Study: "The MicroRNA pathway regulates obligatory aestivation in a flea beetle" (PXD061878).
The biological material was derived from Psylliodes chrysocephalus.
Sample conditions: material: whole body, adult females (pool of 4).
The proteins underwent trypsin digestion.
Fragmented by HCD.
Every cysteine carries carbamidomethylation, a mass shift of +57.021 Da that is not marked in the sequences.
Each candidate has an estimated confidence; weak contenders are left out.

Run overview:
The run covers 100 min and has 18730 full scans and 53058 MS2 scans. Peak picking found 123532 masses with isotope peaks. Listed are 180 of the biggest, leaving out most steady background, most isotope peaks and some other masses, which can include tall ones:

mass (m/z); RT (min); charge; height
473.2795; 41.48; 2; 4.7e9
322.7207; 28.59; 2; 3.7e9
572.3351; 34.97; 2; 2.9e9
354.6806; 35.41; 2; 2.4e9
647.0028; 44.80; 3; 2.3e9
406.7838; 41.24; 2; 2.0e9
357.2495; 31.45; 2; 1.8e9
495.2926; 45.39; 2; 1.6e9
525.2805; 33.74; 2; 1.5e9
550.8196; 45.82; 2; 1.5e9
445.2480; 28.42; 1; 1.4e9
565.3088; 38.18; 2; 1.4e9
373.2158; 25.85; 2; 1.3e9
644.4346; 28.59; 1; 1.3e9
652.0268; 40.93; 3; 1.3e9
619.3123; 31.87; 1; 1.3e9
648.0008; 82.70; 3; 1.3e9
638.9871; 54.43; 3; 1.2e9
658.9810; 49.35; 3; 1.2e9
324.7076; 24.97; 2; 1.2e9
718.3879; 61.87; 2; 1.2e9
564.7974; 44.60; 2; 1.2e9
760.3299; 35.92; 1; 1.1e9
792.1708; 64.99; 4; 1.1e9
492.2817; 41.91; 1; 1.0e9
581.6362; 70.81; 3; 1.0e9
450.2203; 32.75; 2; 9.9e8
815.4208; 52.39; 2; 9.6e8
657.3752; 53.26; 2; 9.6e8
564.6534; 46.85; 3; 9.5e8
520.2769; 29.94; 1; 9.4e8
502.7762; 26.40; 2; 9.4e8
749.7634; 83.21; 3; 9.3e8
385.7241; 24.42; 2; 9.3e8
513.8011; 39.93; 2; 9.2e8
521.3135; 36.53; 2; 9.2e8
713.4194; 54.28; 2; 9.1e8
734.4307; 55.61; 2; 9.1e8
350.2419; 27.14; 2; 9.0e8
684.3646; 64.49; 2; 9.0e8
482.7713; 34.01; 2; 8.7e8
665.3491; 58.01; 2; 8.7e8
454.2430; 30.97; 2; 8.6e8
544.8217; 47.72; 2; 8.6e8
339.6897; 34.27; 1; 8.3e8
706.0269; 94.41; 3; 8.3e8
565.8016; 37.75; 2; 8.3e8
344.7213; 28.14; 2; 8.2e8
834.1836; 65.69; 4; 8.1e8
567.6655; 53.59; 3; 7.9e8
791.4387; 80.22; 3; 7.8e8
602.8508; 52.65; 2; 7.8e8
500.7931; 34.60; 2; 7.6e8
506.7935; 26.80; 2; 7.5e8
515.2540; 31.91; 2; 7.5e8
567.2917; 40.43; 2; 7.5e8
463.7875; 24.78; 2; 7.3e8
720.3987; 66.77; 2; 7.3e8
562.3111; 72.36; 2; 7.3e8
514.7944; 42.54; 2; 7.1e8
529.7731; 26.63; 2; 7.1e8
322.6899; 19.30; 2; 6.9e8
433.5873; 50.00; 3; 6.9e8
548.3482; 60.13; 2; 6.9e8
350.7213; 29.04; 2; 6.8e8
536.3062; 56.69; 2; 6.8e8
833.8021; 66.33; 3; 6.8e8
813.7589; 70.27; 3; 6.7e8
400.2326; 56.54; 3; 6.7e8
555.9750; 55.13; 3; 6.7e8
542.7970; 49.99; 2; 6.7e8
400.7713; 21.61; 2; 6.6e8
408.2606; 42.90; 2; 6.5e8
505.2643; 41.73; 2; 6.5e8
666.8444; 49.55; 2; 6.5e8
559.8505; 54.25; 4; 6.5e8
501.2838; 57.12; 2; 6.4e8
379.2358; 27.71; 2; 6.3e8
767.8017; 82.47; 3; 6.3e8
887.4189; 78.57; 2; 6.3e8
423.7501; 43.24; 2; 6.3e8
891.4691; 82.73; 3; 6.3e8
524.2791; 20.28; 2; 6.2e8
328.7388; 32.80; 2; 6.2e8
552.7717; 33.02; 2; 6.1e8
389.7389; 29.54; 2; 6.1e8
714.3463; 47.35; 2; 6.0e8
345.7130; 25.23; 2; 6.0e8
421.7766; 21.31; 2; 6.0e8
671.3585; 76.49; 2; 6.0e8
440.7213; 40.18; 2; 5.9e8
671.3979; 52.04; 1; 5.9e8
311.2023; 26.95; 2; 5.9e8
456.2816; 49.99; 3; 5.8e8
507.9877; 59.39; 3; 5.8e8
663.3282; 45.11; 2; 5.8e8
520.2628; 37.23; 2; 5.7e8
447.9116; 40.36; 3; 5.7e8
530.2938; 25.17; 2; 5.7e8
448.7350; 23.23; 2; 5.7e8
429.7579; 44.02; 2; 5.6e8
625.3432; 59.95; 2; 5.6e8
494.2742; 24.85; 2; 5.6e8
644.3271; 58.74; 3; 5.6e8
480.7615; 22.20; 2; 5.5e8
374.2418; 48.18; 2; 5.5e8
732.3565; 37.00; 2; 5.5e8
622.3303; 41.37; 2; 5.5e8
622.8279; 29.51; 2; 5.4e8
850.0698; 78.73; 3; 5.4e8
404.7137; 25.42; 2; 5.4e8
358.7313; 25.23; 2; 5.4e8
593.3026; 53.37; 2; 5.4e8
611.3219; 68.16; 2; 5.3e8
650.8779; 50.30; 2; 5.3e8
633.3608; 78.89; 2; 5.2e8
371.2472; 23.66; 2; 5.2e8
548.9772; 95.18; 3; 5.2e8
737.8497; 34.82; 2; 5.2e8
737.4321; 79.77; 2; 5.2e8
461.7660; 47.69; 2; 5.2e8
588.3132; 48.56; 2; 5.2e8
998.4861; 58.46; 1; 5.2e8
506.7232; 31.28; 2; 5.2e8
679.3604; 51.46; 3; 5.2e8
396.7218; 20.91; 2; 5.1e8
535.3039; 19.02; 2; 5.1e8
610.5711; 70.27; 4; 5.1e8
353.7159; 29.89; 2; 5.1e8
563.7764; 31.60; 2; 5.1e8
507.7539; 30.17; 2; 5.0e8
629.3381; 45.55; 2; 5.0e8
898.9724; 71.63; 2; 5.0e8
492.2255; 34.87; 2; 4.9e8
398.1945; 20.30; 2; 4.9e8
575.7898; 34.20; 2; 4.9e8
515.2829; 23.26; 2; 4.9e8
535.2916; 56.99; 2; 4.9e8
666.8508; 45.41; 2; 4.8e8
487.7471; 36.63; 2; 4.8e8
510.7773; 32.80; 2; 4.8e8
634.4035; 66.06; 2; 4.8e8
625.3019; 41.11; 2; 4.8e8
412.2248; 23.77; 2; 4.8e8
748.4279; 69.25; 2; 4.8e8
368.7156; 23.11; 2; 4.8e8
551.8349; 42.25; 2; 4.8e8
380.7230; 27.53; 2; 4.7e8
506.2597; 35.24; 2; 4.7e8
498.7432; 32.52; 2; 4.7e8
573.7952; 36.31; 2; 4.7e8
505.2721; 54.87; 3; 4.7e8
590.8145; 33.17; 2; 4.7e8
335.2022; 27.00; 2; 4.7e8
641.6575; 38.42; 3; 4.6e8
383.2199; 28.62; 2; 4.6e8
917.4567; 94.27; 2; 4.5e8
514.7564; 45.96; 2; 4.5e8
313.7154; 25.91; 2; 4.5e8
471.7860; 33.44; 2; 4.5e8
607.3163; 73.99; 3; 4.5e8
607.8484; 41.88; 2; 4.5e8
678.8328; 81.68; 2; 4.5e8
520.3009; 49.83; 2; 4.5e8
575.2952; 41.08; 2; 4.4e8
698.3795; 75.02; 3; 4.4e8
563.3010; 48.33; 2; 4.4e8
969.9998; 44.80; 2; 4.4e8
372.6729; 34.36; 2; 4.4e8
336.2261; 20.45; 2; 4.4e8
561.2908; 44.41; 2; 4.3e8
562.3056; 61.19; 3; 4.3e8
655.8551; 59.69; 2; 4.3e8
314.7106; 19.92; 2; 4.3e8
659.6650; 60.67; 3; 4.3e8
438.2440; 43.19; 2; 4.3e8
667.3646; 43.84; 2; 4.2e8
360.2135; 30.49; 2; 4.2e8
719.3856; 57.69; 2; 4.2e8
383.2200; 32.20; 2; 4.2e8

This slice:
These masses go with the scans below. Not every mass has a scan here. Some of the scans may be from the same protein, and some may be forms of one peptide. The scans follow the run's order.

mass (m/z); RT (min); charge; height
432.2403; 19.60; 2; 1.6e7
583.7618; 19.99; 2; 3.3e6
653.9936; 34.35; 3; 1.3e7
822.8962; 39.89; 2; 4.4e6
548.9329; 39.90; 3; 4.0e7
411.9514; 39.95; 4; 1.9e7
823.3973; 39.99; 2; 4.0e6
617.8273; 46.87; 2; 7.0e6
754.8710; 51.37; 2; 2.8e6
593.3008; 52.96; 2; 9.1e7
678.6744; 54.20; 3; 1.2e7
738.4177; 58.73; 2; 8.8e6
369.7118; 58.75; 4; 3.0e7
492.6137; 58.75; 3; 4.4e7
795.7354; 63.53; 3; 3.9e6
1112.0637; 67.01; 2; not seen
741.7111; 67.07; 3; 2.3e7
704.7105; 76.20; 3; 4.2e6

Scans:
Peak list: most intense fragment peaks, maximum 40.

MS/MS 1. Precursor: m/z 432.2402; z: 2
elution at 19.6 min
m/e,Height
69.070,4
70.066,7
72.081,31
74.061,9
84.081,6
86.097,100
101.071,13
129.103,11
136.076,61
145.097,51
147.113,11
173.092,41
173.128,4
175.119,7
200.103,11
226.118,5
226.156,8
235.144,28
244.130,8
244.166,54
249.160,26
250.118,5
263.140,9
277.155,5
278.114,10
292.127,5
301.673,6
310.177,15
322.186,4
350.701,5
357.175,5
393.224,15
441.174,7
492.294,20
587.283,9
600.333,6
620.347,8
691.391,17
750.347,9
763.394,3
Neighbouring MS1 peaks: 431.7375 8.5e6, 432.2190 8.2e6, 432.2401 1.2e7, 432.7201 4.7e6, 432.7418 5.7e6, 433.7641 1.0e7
What each peak is: y1 +R at 175.119, y2 +F at 322.186, y3 +A at 393.224, y4 +V at 492.294, y5 +Q at 620.347, y6 +A at 691.391, b2 +TA at 173.092, b3 +A at 244.130, b3-H2O at 226.118, a1 at 74.061, a2 at 145.097, immonium V at 72.081, immonium Q at 101.071
Best hit: TAAQVAFR
Probability: 99%
Source protein: NADP-dependent oxidoreductase domain-containing protein (PSYICH_LOCUS6435, A0A9P0CMC3)

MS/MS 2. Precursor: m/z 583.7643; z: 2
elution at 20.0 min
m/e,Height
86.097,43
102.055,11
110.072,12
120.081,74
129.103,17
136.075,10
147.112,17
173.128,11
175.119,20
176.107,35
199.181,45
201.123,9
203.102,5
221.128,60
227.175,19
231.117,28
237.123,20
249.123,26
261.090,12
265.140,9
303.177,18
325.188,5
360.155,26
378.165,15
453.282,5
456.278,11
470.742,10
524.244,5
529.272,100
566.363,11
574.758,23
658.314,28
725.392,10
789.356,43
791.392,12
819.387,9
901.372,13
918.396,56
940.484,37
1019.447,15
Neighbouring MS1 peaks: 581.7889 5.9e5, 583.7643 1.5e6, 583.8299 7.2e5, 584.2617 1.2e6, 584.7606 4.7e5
What each peak is: y1 +R at 175.119, y2 +Q at 303.177, y4 +PE at 529.272, y4²⁺ at 265.140, y5 +E at 658.314, y6 +M at 789.356, y7 +E at 918.396, y8 +T at 1019.447, b2 +FT at 249.123, b3 +E at 378.165, y7-NH3 at 901.372, b3-H2O at 360.155, a2 at 221.128, prec-H2O²⁺ at 574.758, int(EM) at 261.090, immonium E at 102.055, immonium F at 120.081
Best hit: FTEMEPEQR
Probability: 90%
Source protein: Innexin (PSYICH_LOCUS11364, A0A9P0CX72)

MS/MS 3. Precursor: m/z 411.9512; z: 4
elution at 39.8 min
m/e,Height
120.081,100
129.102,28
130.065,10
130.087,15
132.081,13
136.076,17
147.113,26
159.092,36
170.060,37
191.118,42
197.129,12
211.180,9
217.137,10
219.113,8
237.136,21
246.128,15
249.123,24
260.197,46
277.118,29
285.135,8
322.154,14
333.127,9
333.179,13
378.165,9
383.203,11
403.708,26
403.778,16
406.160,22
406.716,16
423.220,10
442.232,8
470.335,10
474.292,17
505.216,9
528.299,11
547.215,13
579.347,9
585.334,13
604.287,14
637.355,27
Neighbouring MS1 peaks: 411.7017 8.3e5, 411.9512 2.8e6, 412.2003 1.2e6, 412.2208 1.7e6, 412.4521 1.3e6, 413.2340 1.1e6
What each peak is: y1 +K at 147.113, y4 +LMH at 528.299, y5²⁺ +H at 333.179, y6²⁺ +F at 406.716, y7²⁺ +A at 442.232, b2 +FE at 277.118, b3 +E at 406.160, y1-H2O at 129.102, y1-NH3 at 130.087, a2 at 249.123, a3 at 378.165, immonium F at 120.081
Best hit: FEEINEAFHLMHK
Probability: 99%
Source protein: S-(hydroxymethyl)glutathione dehydrogenase (PSYICH_LOCUS11903, A0A9P0CZV4)

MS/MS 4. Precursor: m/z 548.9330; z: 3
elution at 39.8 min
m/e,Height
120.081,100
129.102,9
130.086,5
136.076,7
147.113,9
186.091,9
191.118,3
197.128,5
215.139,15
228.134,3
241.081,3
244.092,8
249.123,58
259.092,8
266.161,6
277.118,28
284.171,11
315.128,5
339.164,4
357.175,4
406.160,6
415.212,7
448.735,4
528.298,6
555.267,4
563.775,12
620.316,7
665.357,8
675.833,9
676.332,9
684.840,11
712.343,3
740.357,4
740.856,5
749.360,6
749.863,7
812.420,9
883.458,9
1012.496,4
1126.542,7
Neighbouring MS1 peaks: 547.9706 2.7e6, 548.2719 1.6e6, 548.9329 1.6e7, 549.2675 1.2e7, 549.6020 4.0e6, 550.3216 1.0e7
Same neutral mass as scan 3, at another charge and at about the same time. Shared peaks include that scan's b2, b3, y1 and y4.
What each peak is: y1 +K at 147.113, y2 +H at 284.171, y3 +M at 415.212, y4 +L at 528.298, y5 +H at 665.357, y6 +F at 812.420, y7 +A at 883.458, y8 +E at 1012.496, y9 +N at 1126.542, y9²⁺ at 563.775, y10²⁺ +I at 620.316, y11²⁺ +E at 684.840, y12²⁺ +E at 749.360, b2 +FE at 277.118, b3 +E at 406.160, y1-H2O at 129.102, y1-NH3 at 130.086, y2-H2O at 266.161, y9-NH3²⁺ at 555.267, y11-H2O²⁺ at 675.833, y11-NH3²⁺ at 676.332, y12-H2O²⁺ at 740.357, a2 at 249.123, int(IN) at 228.134, int(EE-H2O) at 241.081, int(NE) at 244.092, int(EE) at 259.092, int(NEA) at 315.128, int(EIN-H2O) at 339.164, int(EIN) at 357.175, immonium F at 120.081, y12-H2O²⁺ M+1 at 740.856, y12²⁺ M+1 at 749.863
Best hit: FEEINEAFHLMHK
Probability: 99%
Source protein: S-(hydroxymethyl)glutathione dehydrogenase (PSYICH_LOCUS11903, A0A9P0CZV4)

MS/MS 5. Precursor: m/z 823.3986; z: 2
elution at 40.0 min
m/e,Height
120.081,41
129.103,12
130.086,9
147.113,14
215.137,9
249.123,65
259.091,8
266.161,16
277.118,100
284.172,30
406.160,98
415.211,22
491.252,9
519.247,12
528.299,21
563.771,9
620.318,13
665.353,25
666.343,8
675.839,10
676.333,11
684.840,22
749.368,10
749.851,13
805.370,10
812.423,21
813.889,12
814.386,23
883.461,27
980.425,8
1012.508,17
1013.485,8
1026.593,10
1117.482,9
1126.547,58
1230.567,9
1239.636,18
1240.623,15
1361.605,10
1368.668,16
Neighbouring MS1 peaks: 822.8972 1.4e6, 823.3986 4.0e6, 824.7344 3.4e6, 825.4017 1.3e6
What each peak is: y1 +K at 147.113, y2 +H at 284.172, y3 +M at 415.211, y4 +L at 528.299, y5 +H at 665.353, y6 +F at 812.423, y7 +A at 883.461, y8 +E at 1012.508, y9 +N at 1126.547, y9²⁺ at 563.771, y10 +I at 1239.636, y10²⁺ at 620.318, y11 +E at 1368.668, y11²⁺ at 684.840, y12²⁺ +E at 749.368, b2 +FE at 277.118, b3 +E at 406.160, b4 +I at 519.247, b8 at 980.425, b9 +H at 1117.482, b10 +L at 1230.567, b11 +M at 1361.605, b12²⁺ +H at 749.851, y1-H2O at 129.103, y1-NH3 at 130.086, y2-H2O at 266.161, y11-H2O²⁺ at 675.839, y11-NH3²⁺ at 676.333, a2 at 249.123, a4 at 491.252, prec-H2O²⁺ at 813.889, prec-NH3²⁺ at 814.386, int(EE) at 259.091, immonium F at 120.081
Best hit: FEEINEAFHLMHK selected as M+1
Probability: 99%
Source protein: S-(hydroxymethyl)glutathione dehydrogenase (PSYICH_LOCUS11903, A0A9P0CZV4)

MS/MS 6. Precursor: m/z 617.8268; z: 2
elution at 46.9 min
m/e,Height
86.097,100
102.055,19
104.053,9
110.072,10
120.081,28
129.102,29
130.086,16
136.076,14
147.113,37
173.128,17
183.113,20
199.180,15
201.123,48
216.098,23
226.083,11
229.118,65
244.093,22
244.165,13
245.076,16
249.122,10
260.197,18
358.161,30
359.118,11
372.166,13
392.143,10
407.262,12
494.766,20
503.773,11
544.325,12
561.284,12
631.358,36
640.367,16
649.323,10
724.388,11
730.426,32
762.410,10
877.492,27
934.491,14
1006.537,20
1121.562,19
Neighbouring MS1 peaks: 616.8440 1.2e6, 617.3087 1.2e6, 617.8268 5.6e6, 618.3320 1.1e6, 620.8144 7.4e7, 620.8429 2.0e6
What each peak is: y1 +K at 147.113, y2 +L at 260.197, y3 +F at 407.262, y4 +H at 544.325, y5 +S at 631.358, y6 +V at 730.426, y7 +F at 877.492, y8 +E at 1006.537, y8²⁺ at 503.773, y9 +D at 1121.562, y9²⁺ at 561.284, b2 +LD at 229.118, b3 +E at 358.161, y1-H2O at 129.102, y1-NH3 at 130.086, y8-H2O²⁺ at 494.766, a2 at 201.123, int(DE) at 245.076, int(SHF) at 372.166, int(DEF) at 392.143, immonium L/I at 86.097, immonium E at 102.055, immonium H at 110.072, immonium F at 120.081
Best hit: LDEFVSHFLK
Probability: 99%
Source protein: S-(hydroxymethyl)glutathione dehydrogenase (PSYICH_LOCUS11903, A0A9P0CZV4)

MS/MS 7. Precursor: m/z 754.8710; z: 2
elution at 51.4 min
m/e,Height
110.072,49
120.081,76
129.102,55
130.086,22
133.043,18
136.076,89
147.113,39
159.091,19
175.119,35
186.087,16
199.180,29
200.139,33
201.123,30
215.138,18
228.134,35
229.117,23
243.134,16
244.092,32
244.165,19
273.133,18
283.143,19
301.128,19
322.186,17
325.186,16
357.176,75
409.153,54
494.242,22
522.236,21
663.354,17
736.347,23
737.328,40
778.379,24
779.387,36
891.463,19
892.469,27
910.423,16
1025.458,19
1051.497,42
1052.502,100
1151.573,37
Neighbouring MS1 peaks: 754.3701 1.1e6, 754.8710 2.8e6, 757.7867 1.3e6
What each peak is: y1 +R at 175.119, y2 +F at 322.186, y5 +NNI at 663.354, y6 +D at 778.379, y7 +I at 891.463, y8 +C at 1051.497, b2 +ID at 229.117, b3 +Q at 357.176, a2 at 201.123, immonium F at 120.081, immonium C(cam) at 133.043, y6 M+1 at 779.387, y7 M+1 at 892.469, y8 M+1 at 1052.502
Best hit: IDQVCIDNNIFR selected as M+2
Probability: 90%
Source protein: Innexin (PSYICH_LOCUS11364, A0A9P0CX72)

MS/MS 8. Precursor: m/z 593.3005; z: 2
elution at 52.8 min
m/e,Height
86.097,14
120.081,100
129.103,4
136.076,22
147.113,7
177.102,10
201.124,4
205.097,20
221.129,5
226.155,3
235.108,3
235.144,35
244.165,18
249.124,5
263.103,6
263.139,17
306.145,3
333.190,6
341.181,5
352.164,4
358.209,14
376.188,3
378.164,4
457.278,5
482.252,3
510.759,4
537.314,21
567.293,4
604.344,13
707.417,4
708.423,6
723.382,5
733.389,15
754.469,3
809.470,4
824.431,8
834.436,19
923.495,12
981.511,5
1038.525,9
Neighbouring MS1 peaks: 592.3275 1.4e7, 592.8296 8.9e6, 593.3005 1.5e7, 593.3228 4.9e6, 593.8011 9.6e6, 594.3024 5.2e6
What each peak is: y1 +K at 147.113, y2 +P at 244.165, y3 +N at 358.209, y4 +V at 457.278, y5 +F at 604.344, y6 +E at 733.389, y7 +T at 834.436, y8 +F at 981.511, y9 +G at 1038.525, b2 +FG at 205.097, b3 +F at 352.164, y1-H2O at 129.103, y2-H2O at 226.155, y3-NH3 at 341.181, y8-H2O²⁺ at 482.252, y9-H2O²⁺ at 510.759, a2 at 177.102, int(FT-CO) at 221.129, int(FT) at 249.124, int(GFT) at 306.145, int(EFV) at 376.188, int(FTE) at 378.164, immonium F at 120.081
Best hit: FGFTEFVNPK
Probability: 99%
Source protein: S-(hydroxymethyl)glutathione dehydrogenase (PSYICH_LOCUS11903, A0A9P0CZV4)

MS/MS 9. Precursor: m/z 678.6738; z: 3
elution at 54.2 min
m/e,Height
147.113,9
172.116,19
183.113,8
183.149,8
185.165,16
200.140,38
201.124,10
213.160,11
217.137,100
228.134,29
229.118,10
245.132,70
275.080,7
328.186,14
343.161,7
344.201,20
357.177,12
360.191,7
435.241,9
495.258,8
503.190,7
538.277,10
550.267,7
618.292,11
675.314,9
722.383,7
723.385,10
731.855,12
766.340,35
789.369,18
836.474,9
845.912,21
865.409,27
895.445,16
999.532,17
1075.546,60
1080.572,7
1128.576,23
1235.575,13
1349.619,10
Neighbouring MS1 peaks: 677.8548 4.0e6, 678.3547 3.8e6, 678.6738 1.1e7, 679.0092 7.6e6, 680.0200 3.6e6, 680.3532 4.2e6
What each peak is: y1 +K at 147.113, y3 +CK at 435.241, y4 +D at 550.267, y6 +SE at 766.340, y7 +V at 865.409, y9 +PI at 1075.546, y9²⁺ at 538.277, y10 +C at 1235.575, y10²⁺ at 618.292, y11 +N at 1349.619, y11²⁺ at 675.314, y12²⁺ +L at 731.855, y13²⁺ +D at 789.369, y14²⁺ +L at 845.912, y15²⁺ +V at 895.445, b2 +ML at 245.132, b3 +V at 344.201, a2 at 217.137, int(LV-CO) at 185.165, int(LN-CO) at 200.140, int(LD-CO) at 201.124, int(LV) at 213.160, int(LN) at 228.134, int(LD) at 229.118, int(NC) at 275.080, int(VLD) at 328.186, int(DLN) at 343.161, int(DLNC) at 503.190
Best hit: MLVLDLNCPIVSEDCKK
Probability: 99%
Source protein: Innexin (PSYICH_LOCUS11364, A0A9P0CX72)

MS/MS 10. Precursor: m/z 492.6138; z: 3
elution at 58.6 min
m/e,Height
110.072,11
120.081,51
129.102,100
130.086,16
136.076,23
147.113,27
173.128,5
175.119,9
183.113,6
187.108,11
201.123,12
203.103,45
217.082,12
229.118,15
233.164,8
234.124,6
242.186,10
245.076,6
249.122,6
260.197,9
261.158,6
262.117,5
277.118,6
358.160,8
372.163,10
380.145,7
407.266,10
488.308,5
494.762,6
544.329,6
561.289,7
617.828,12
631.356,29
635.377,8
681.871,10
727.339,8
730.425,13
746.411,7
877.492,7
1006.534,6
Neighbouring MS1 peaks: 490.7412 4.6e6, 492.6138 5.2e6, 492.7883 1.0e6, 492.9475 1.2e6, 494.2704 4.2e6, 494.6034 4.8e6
Relative to scan 6, this peptide measures about 241.18 Da heavier. Recurring here: that scan's y2, y3, y4, y5, y6, y7, y8 and y9²⁺.
What each peak is: y1 +K at 147.113, y2 +L at 260.197, y3 +F at 407.266, y4 +H at 544.329, y5 +S at 631.356, y6 +V at 730.425, y7 +F at 877.492, y8 +E at 1006.534, y9²⁺ +D at 561.289, y10²⁺ +L at 617.828, y11²⁺ +K at 681.871, b2 +LK at 242.186, b6 at 746.411, y1-H2O at 129.102, y1-NH3 at 130.086, y8-H2O²⁺ at 494.762, int(VS) at 187.108, int(LD-CO) at 201.123, int(DE-CO) at 217.082, int(LD) at 229.118, int(FL-CO) at 233.164, int(DE) at 245.076, int(EF-CO) at 249.122, int(FL) at 261.158, int(EF) at 277.118, int(LDE) at 358.160, immonium H at 110.072, immonium F at 120.081
Best hit: LKLDEFVSHFLK
Probability: 99%
Source protein: S-(hydroxymethyl)glutathione dehydrogenase (PSYICH_LOCUS11903, A0A9P0CZV4)

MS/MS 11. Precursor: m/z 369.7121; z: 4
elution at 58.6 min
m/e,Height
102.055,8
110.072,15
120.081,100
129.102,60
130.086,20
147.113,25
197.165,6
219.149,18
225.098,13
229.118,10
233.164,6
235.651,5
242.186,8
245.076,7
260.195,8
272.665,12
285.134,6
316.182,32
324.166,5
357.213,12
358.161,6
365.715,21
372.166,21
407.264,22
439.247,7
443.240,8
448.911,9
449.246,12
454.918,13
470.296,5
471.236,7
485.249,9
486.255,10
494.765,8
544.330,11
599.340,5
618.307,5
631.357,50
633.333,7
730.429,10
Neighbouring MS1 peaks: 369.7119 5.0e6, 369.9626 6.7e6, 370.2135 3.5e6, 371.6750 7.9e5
The same neutral mass as scan 10, in a different charge state and at about the same time. Shared peaks include that scan's b2, y1, y2, y3, y4, y5 and y6.
What each peak is: y1 +K at 147.113, y2 +L at 260.195, y3 +F at 407.264, y4 +H at 544.330, y4²⁺ at 272.665, y5 +S at 631.357, y5²⁺ at 316.182, y6 +V at 730.429, y6²⁺ at 365.715, y7²⁺ +F at 439.247, y11³⁺ at 454.918, b2 +LK at 242.186, b4 +LD at 470.296, b4²⁺ at 235.651, b5 +E at 599.340, y1-H2O at 129.102, y1-NH3 at 130.086, y8-H2O²⁺ at 494.765, int(SH) at 225.098, int(LD) at 229.118, int(DE) at 245.076, int(HF) at 285.134, int(VSH) at 324.166, int(KLD) at 357.213, int(LDE) at 358.161, int(SHF) at 372.166, int(FVSH) at 471.236, int(SHFL) at 485.249, int(KLDE) at 486.255, immonium E at 102.055, immonium H at 110.072, immonium F at 120.081
Best hit: LKLDEFVSHFLK
Probability: 99%
Source protein: S-(hydroxymethyl)glutathione dehydrogenase (PSYICH_LOCUS11903, A0A9P0CZV4)

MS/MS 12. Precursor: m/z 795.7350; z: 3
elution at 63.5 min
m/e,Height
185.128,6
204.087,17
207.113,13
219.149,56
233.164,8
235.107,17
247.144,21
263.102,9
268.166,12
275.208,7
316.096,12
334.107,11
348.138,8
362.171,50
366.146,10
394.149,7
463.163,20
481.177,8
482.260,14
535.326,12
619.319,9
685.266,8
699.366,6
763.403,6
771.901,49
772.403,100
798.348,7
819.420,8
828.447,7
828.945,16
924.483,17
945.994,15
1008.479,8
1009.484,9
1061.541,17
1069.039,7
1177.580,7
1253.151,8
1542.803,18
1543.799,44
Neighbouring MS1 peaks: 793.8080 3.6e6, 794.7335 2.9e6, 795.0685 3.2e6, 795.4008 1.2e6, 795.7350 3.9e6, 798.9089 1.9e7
What each peak is: y2 +KK at 275.208, y4 +PY at 535.326, y4²⁺ at 268.166, y7 +PEY at 924.483, y8 +H at 1061.541, y13 at 1542.803, y13²⁺ at 771.901, y14²⁺ +I at 828.447, b2 +VF at 247.144, b3 +D at 362.171, a2 at 219.149, int(DMS-H2O) at 316.096, int(DMS) at 334.107, int(MSF-H2O) at 348.138, int(MSF) at 366.146, int(FDMS) at 481.177, int(PGLVD) at 482.260, int(PGLVDH) at 619.319, y13²⁺ M+1 at 772.403, y14²⁺ M+1 at 828.945, y13 M+1 at 1543.799
Best hit: VFDMSFIPGLVDHPEYPYKK selected as M+3
Probability: 90%
Source protein: NADP-dependent oxidoreductase domain-containing protein (PSYICH_LOCUS6435, A0A9P0CMC3)

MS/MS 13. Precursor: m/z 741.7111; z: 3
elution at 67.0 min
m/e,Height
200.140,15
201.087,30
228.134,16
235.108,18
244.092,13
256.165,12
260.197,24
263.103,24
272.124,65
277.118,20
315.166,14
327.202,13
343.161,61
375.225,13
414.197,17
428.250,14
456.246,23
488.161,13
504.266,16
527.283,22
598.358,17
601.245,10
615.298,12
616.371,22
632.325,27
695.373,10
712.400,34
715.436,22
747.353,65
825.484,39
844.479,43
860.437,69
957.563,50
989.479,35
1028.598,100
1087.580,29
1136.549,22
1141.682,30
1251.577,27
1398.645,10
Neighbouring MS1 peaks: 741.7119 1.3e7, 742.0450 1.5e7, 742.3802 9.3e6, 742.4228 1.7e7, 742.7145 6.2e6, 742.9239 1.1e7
What each peak is: y2 +IK at 260.197, y3 +D at 375.225, y4 +E at 504.266, y5 +Q at 632.325, y6 +D at 747.353, y7 +L at 860.437, y8 +E at 989.479, y9 +F at 1136.549, y10 +D at 1251.577, y11 +F at 1398.645, b5 at 598.358, b6 +N at 712.400, b7 +I at 825.484, b9 +FD at 1087.580, y5-NH3 at 615.298, b6-NH3 at 695.373, int(NI-CO) at 200.140, int(NI) at 228.134, int(FD-CO) at 235.108, int(EN) at 244.092, int(FD) at 263.103, int(FE) at 277.118, int(DQED) at 488.161
Best hit: LKENINIFDFELDQEDIK
Probability: 99%
Source protein: NADP-dependent oxidoreductase domain-containing protein (PSYICH_LOCUS6435, A0A9P0CMC3)
Probable second peptide in the scan: AEAAIAIEVGEALVK [z=2] - b2 at 201.087, b3 at 272.124, b4 at 343.161, b5 at 456.246, b6 at 527.283, y6 at 616.371, y7 at 715.436, y8 at 844.479, y9 at 957.563, y10 at 1028.598, y11 at 1141.682

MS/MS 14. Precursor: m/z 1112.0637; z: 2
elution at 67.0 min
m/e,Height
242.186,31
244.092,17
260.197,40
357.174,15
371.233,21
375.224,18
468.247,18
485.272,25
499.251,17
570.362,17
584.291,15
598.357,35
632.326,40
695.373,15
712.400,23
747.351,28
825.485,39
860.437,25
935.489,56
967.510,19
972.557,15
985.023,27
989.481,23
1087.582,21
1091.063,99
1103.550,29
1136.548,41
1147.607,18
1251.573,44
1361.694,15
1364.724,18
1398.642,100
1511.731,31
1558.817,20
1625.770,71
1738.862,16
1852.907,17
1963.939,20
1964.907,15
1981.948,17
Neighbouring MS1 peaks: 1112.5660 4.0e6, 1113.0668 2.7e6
The same neutral mass as scan 13, at another charge and at about the same time. Recurring here: scan 13's y3, y5, y6, y7, y8, y9, y10 and y11.
What each peak is: y2 +IK at 260.197, y3 +D at 375.224, y5 +QE at 632.326, y6 +D at 747.351, y7 +L at 860.437, y8 +E at 989.481, y9 +F at 1136.548, y10 +D at 1251.573, y11 +F at 1398.642, y12 +I at 1511.731, y13 +N at 1625.770, y14 +I at 1738.862, y15 +N at 1852.907, y16 +E at 1981.948, b2 +LK at 242.186, b3 +E at 371.233, b4 +N at 485.272, b5 +I at 598.357, b6 +N at 712.400, b7 +I at 825.485, b8 +F at 972.557, b9 +D at 1087.582, b16 at 1963.939, y16-NH3 at 1964.907, b4-NH3 at 468.247, b6-NH3 at 695.373, a5 at 570.362, prec-NH3²⁺ at 1103.550, int(EN) at 244.092, int(ENI) at 357.174
Best hit: LKENINIFDFELDQEDIK
Probability: 99%
Source protein: NADP-dependent oxidoreductase domain-containing protein (PSYICH_LOCUS6435, A0A9P0CMC3)
Probable second peptide in the scan: GALEGALGGQWIPDVPVDGHGAGVIGGGIVGHGSAR [z=3] - b6 at 499.251, y6 at 584.291, y11 at 967.510, y18 at 1558.817

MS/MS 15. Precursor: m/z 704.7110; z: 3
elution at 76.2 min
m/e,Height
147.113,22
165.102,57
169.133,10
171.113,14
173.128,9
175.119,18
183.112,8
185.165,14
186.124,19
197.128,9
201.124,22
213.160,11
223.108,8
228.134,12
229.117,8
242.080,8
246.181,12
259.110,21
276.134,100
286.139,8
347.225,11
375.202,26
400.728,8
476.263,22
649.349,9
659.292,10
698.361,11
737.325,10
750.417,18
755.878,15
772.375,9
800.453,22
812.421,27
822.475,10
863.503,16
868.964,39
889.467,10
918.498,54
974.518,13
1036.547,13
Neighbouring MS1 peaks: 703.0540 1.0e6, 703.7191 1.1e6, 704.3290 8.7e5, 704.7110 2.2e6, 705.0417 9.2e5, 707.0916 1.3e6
What each peak is: none
Best hit: none found

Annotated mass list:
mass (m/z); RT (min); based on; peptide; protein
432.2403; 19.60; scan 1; TAAQVAFR; NADP-dependent oxidoreductase domain-containing protein (A0A9P0CMC3)
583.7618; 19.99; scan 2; FTEMEPEQR; Innexin (A0A9P0CX72)
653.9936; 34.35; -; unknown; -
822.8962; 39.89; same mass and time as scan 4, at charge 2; FEEINEAFHLMHK; S-(hydroxymethyl)glutathione dehydrogenase (A0A9P0CZV4)
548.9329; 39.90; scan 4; FEEINEAFHLMHK; S-(hydroxymethyl)glutathione dehydrogenase (A0A9P0CZV4)
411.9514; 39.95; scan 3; FEEINEAFHLMHK; S-(hydroxymethyl)glutathione dehydrogenase (A0A9P0CZV4)
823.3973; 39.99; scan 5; FEEINEAFHLMHK selected as M+1; S-(hydroxymethyl)glutathione dehydrogenase (A0A9P0CZV4)
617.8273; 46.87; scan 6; LDEFVSHFLK; S-(hydroxymethyl)glutathione dehydrogenase (A0A9P0CZV4)
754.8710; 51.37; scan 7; IDQVCIDNNIFR selected as M+2; Innexin (A0A9P0CX72)
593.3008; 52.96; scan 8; FGFTEFVNPK; S-(hydroxymethyl)glutathione dehydrogenase (A0A9P0CZV4)
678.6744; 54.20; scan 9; MLVLDLNCPIVSEDCKK; Innexin (A0A9P0CX72)
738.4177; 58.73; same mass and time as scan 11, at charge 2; LKLDEFVSHFLK; S-(hydroxymethyl)glutathione dehydrogenase (A0A9P0CZV4)
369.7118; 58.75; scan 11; LKLDEFVSHFLK; S-(hydroxymethyl)glutathione dehydrogenase (A0A9P0CZV4)
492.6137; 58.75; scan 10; LKLDEFVSHFLK; S-(hydroxymethyl)glutathione dehydrogenase (A0A9P0CZV4)
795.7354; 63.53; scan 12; VFDMSFIPGLVDHPEYPYKK selected as M+3; NADP-dependent oxidoreductase domain-containing protein (A0A9P0CMC3)
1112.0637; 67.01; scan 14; LKENINIFDFELDQEDIK; NADP-dependent oxidoreductase domain-containing protein (A0A9P0CMC3)
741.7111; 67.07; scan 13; LKENINIFDFELDQEDIK; NADP-dependent oxidoreductase domain-containing protein (A0A9P0CMC3)
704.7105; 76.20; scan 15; unknown; -

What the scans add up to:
- Scans 1, 12, 13 and 14: 3 peptides of NADP-dependent oxidoreductase domain-containing protein (PSYICH_LOCUS6435, A0A9P0CMC3). These scans cover residues 233-240, 259-276 and 289-308 of its 308 residues.
- Scans 2, 7 and 9: 3 peptides of Innexin (PSYICH_LOCUS11364, A0A9P0CX72). These scans cover residues 14-25, 140-156 and 216-224 of its 359 residues.
- Scans 3, 4, 5, 6, 8, 10 and 11: 4 peptides of S-(hydroxymethyl)glutathione dehydrogenase (PSYICH_LOCUS11903, A0A9P0CZV4). These scans cover residues 237-246 and 342-366 of its 383 residues.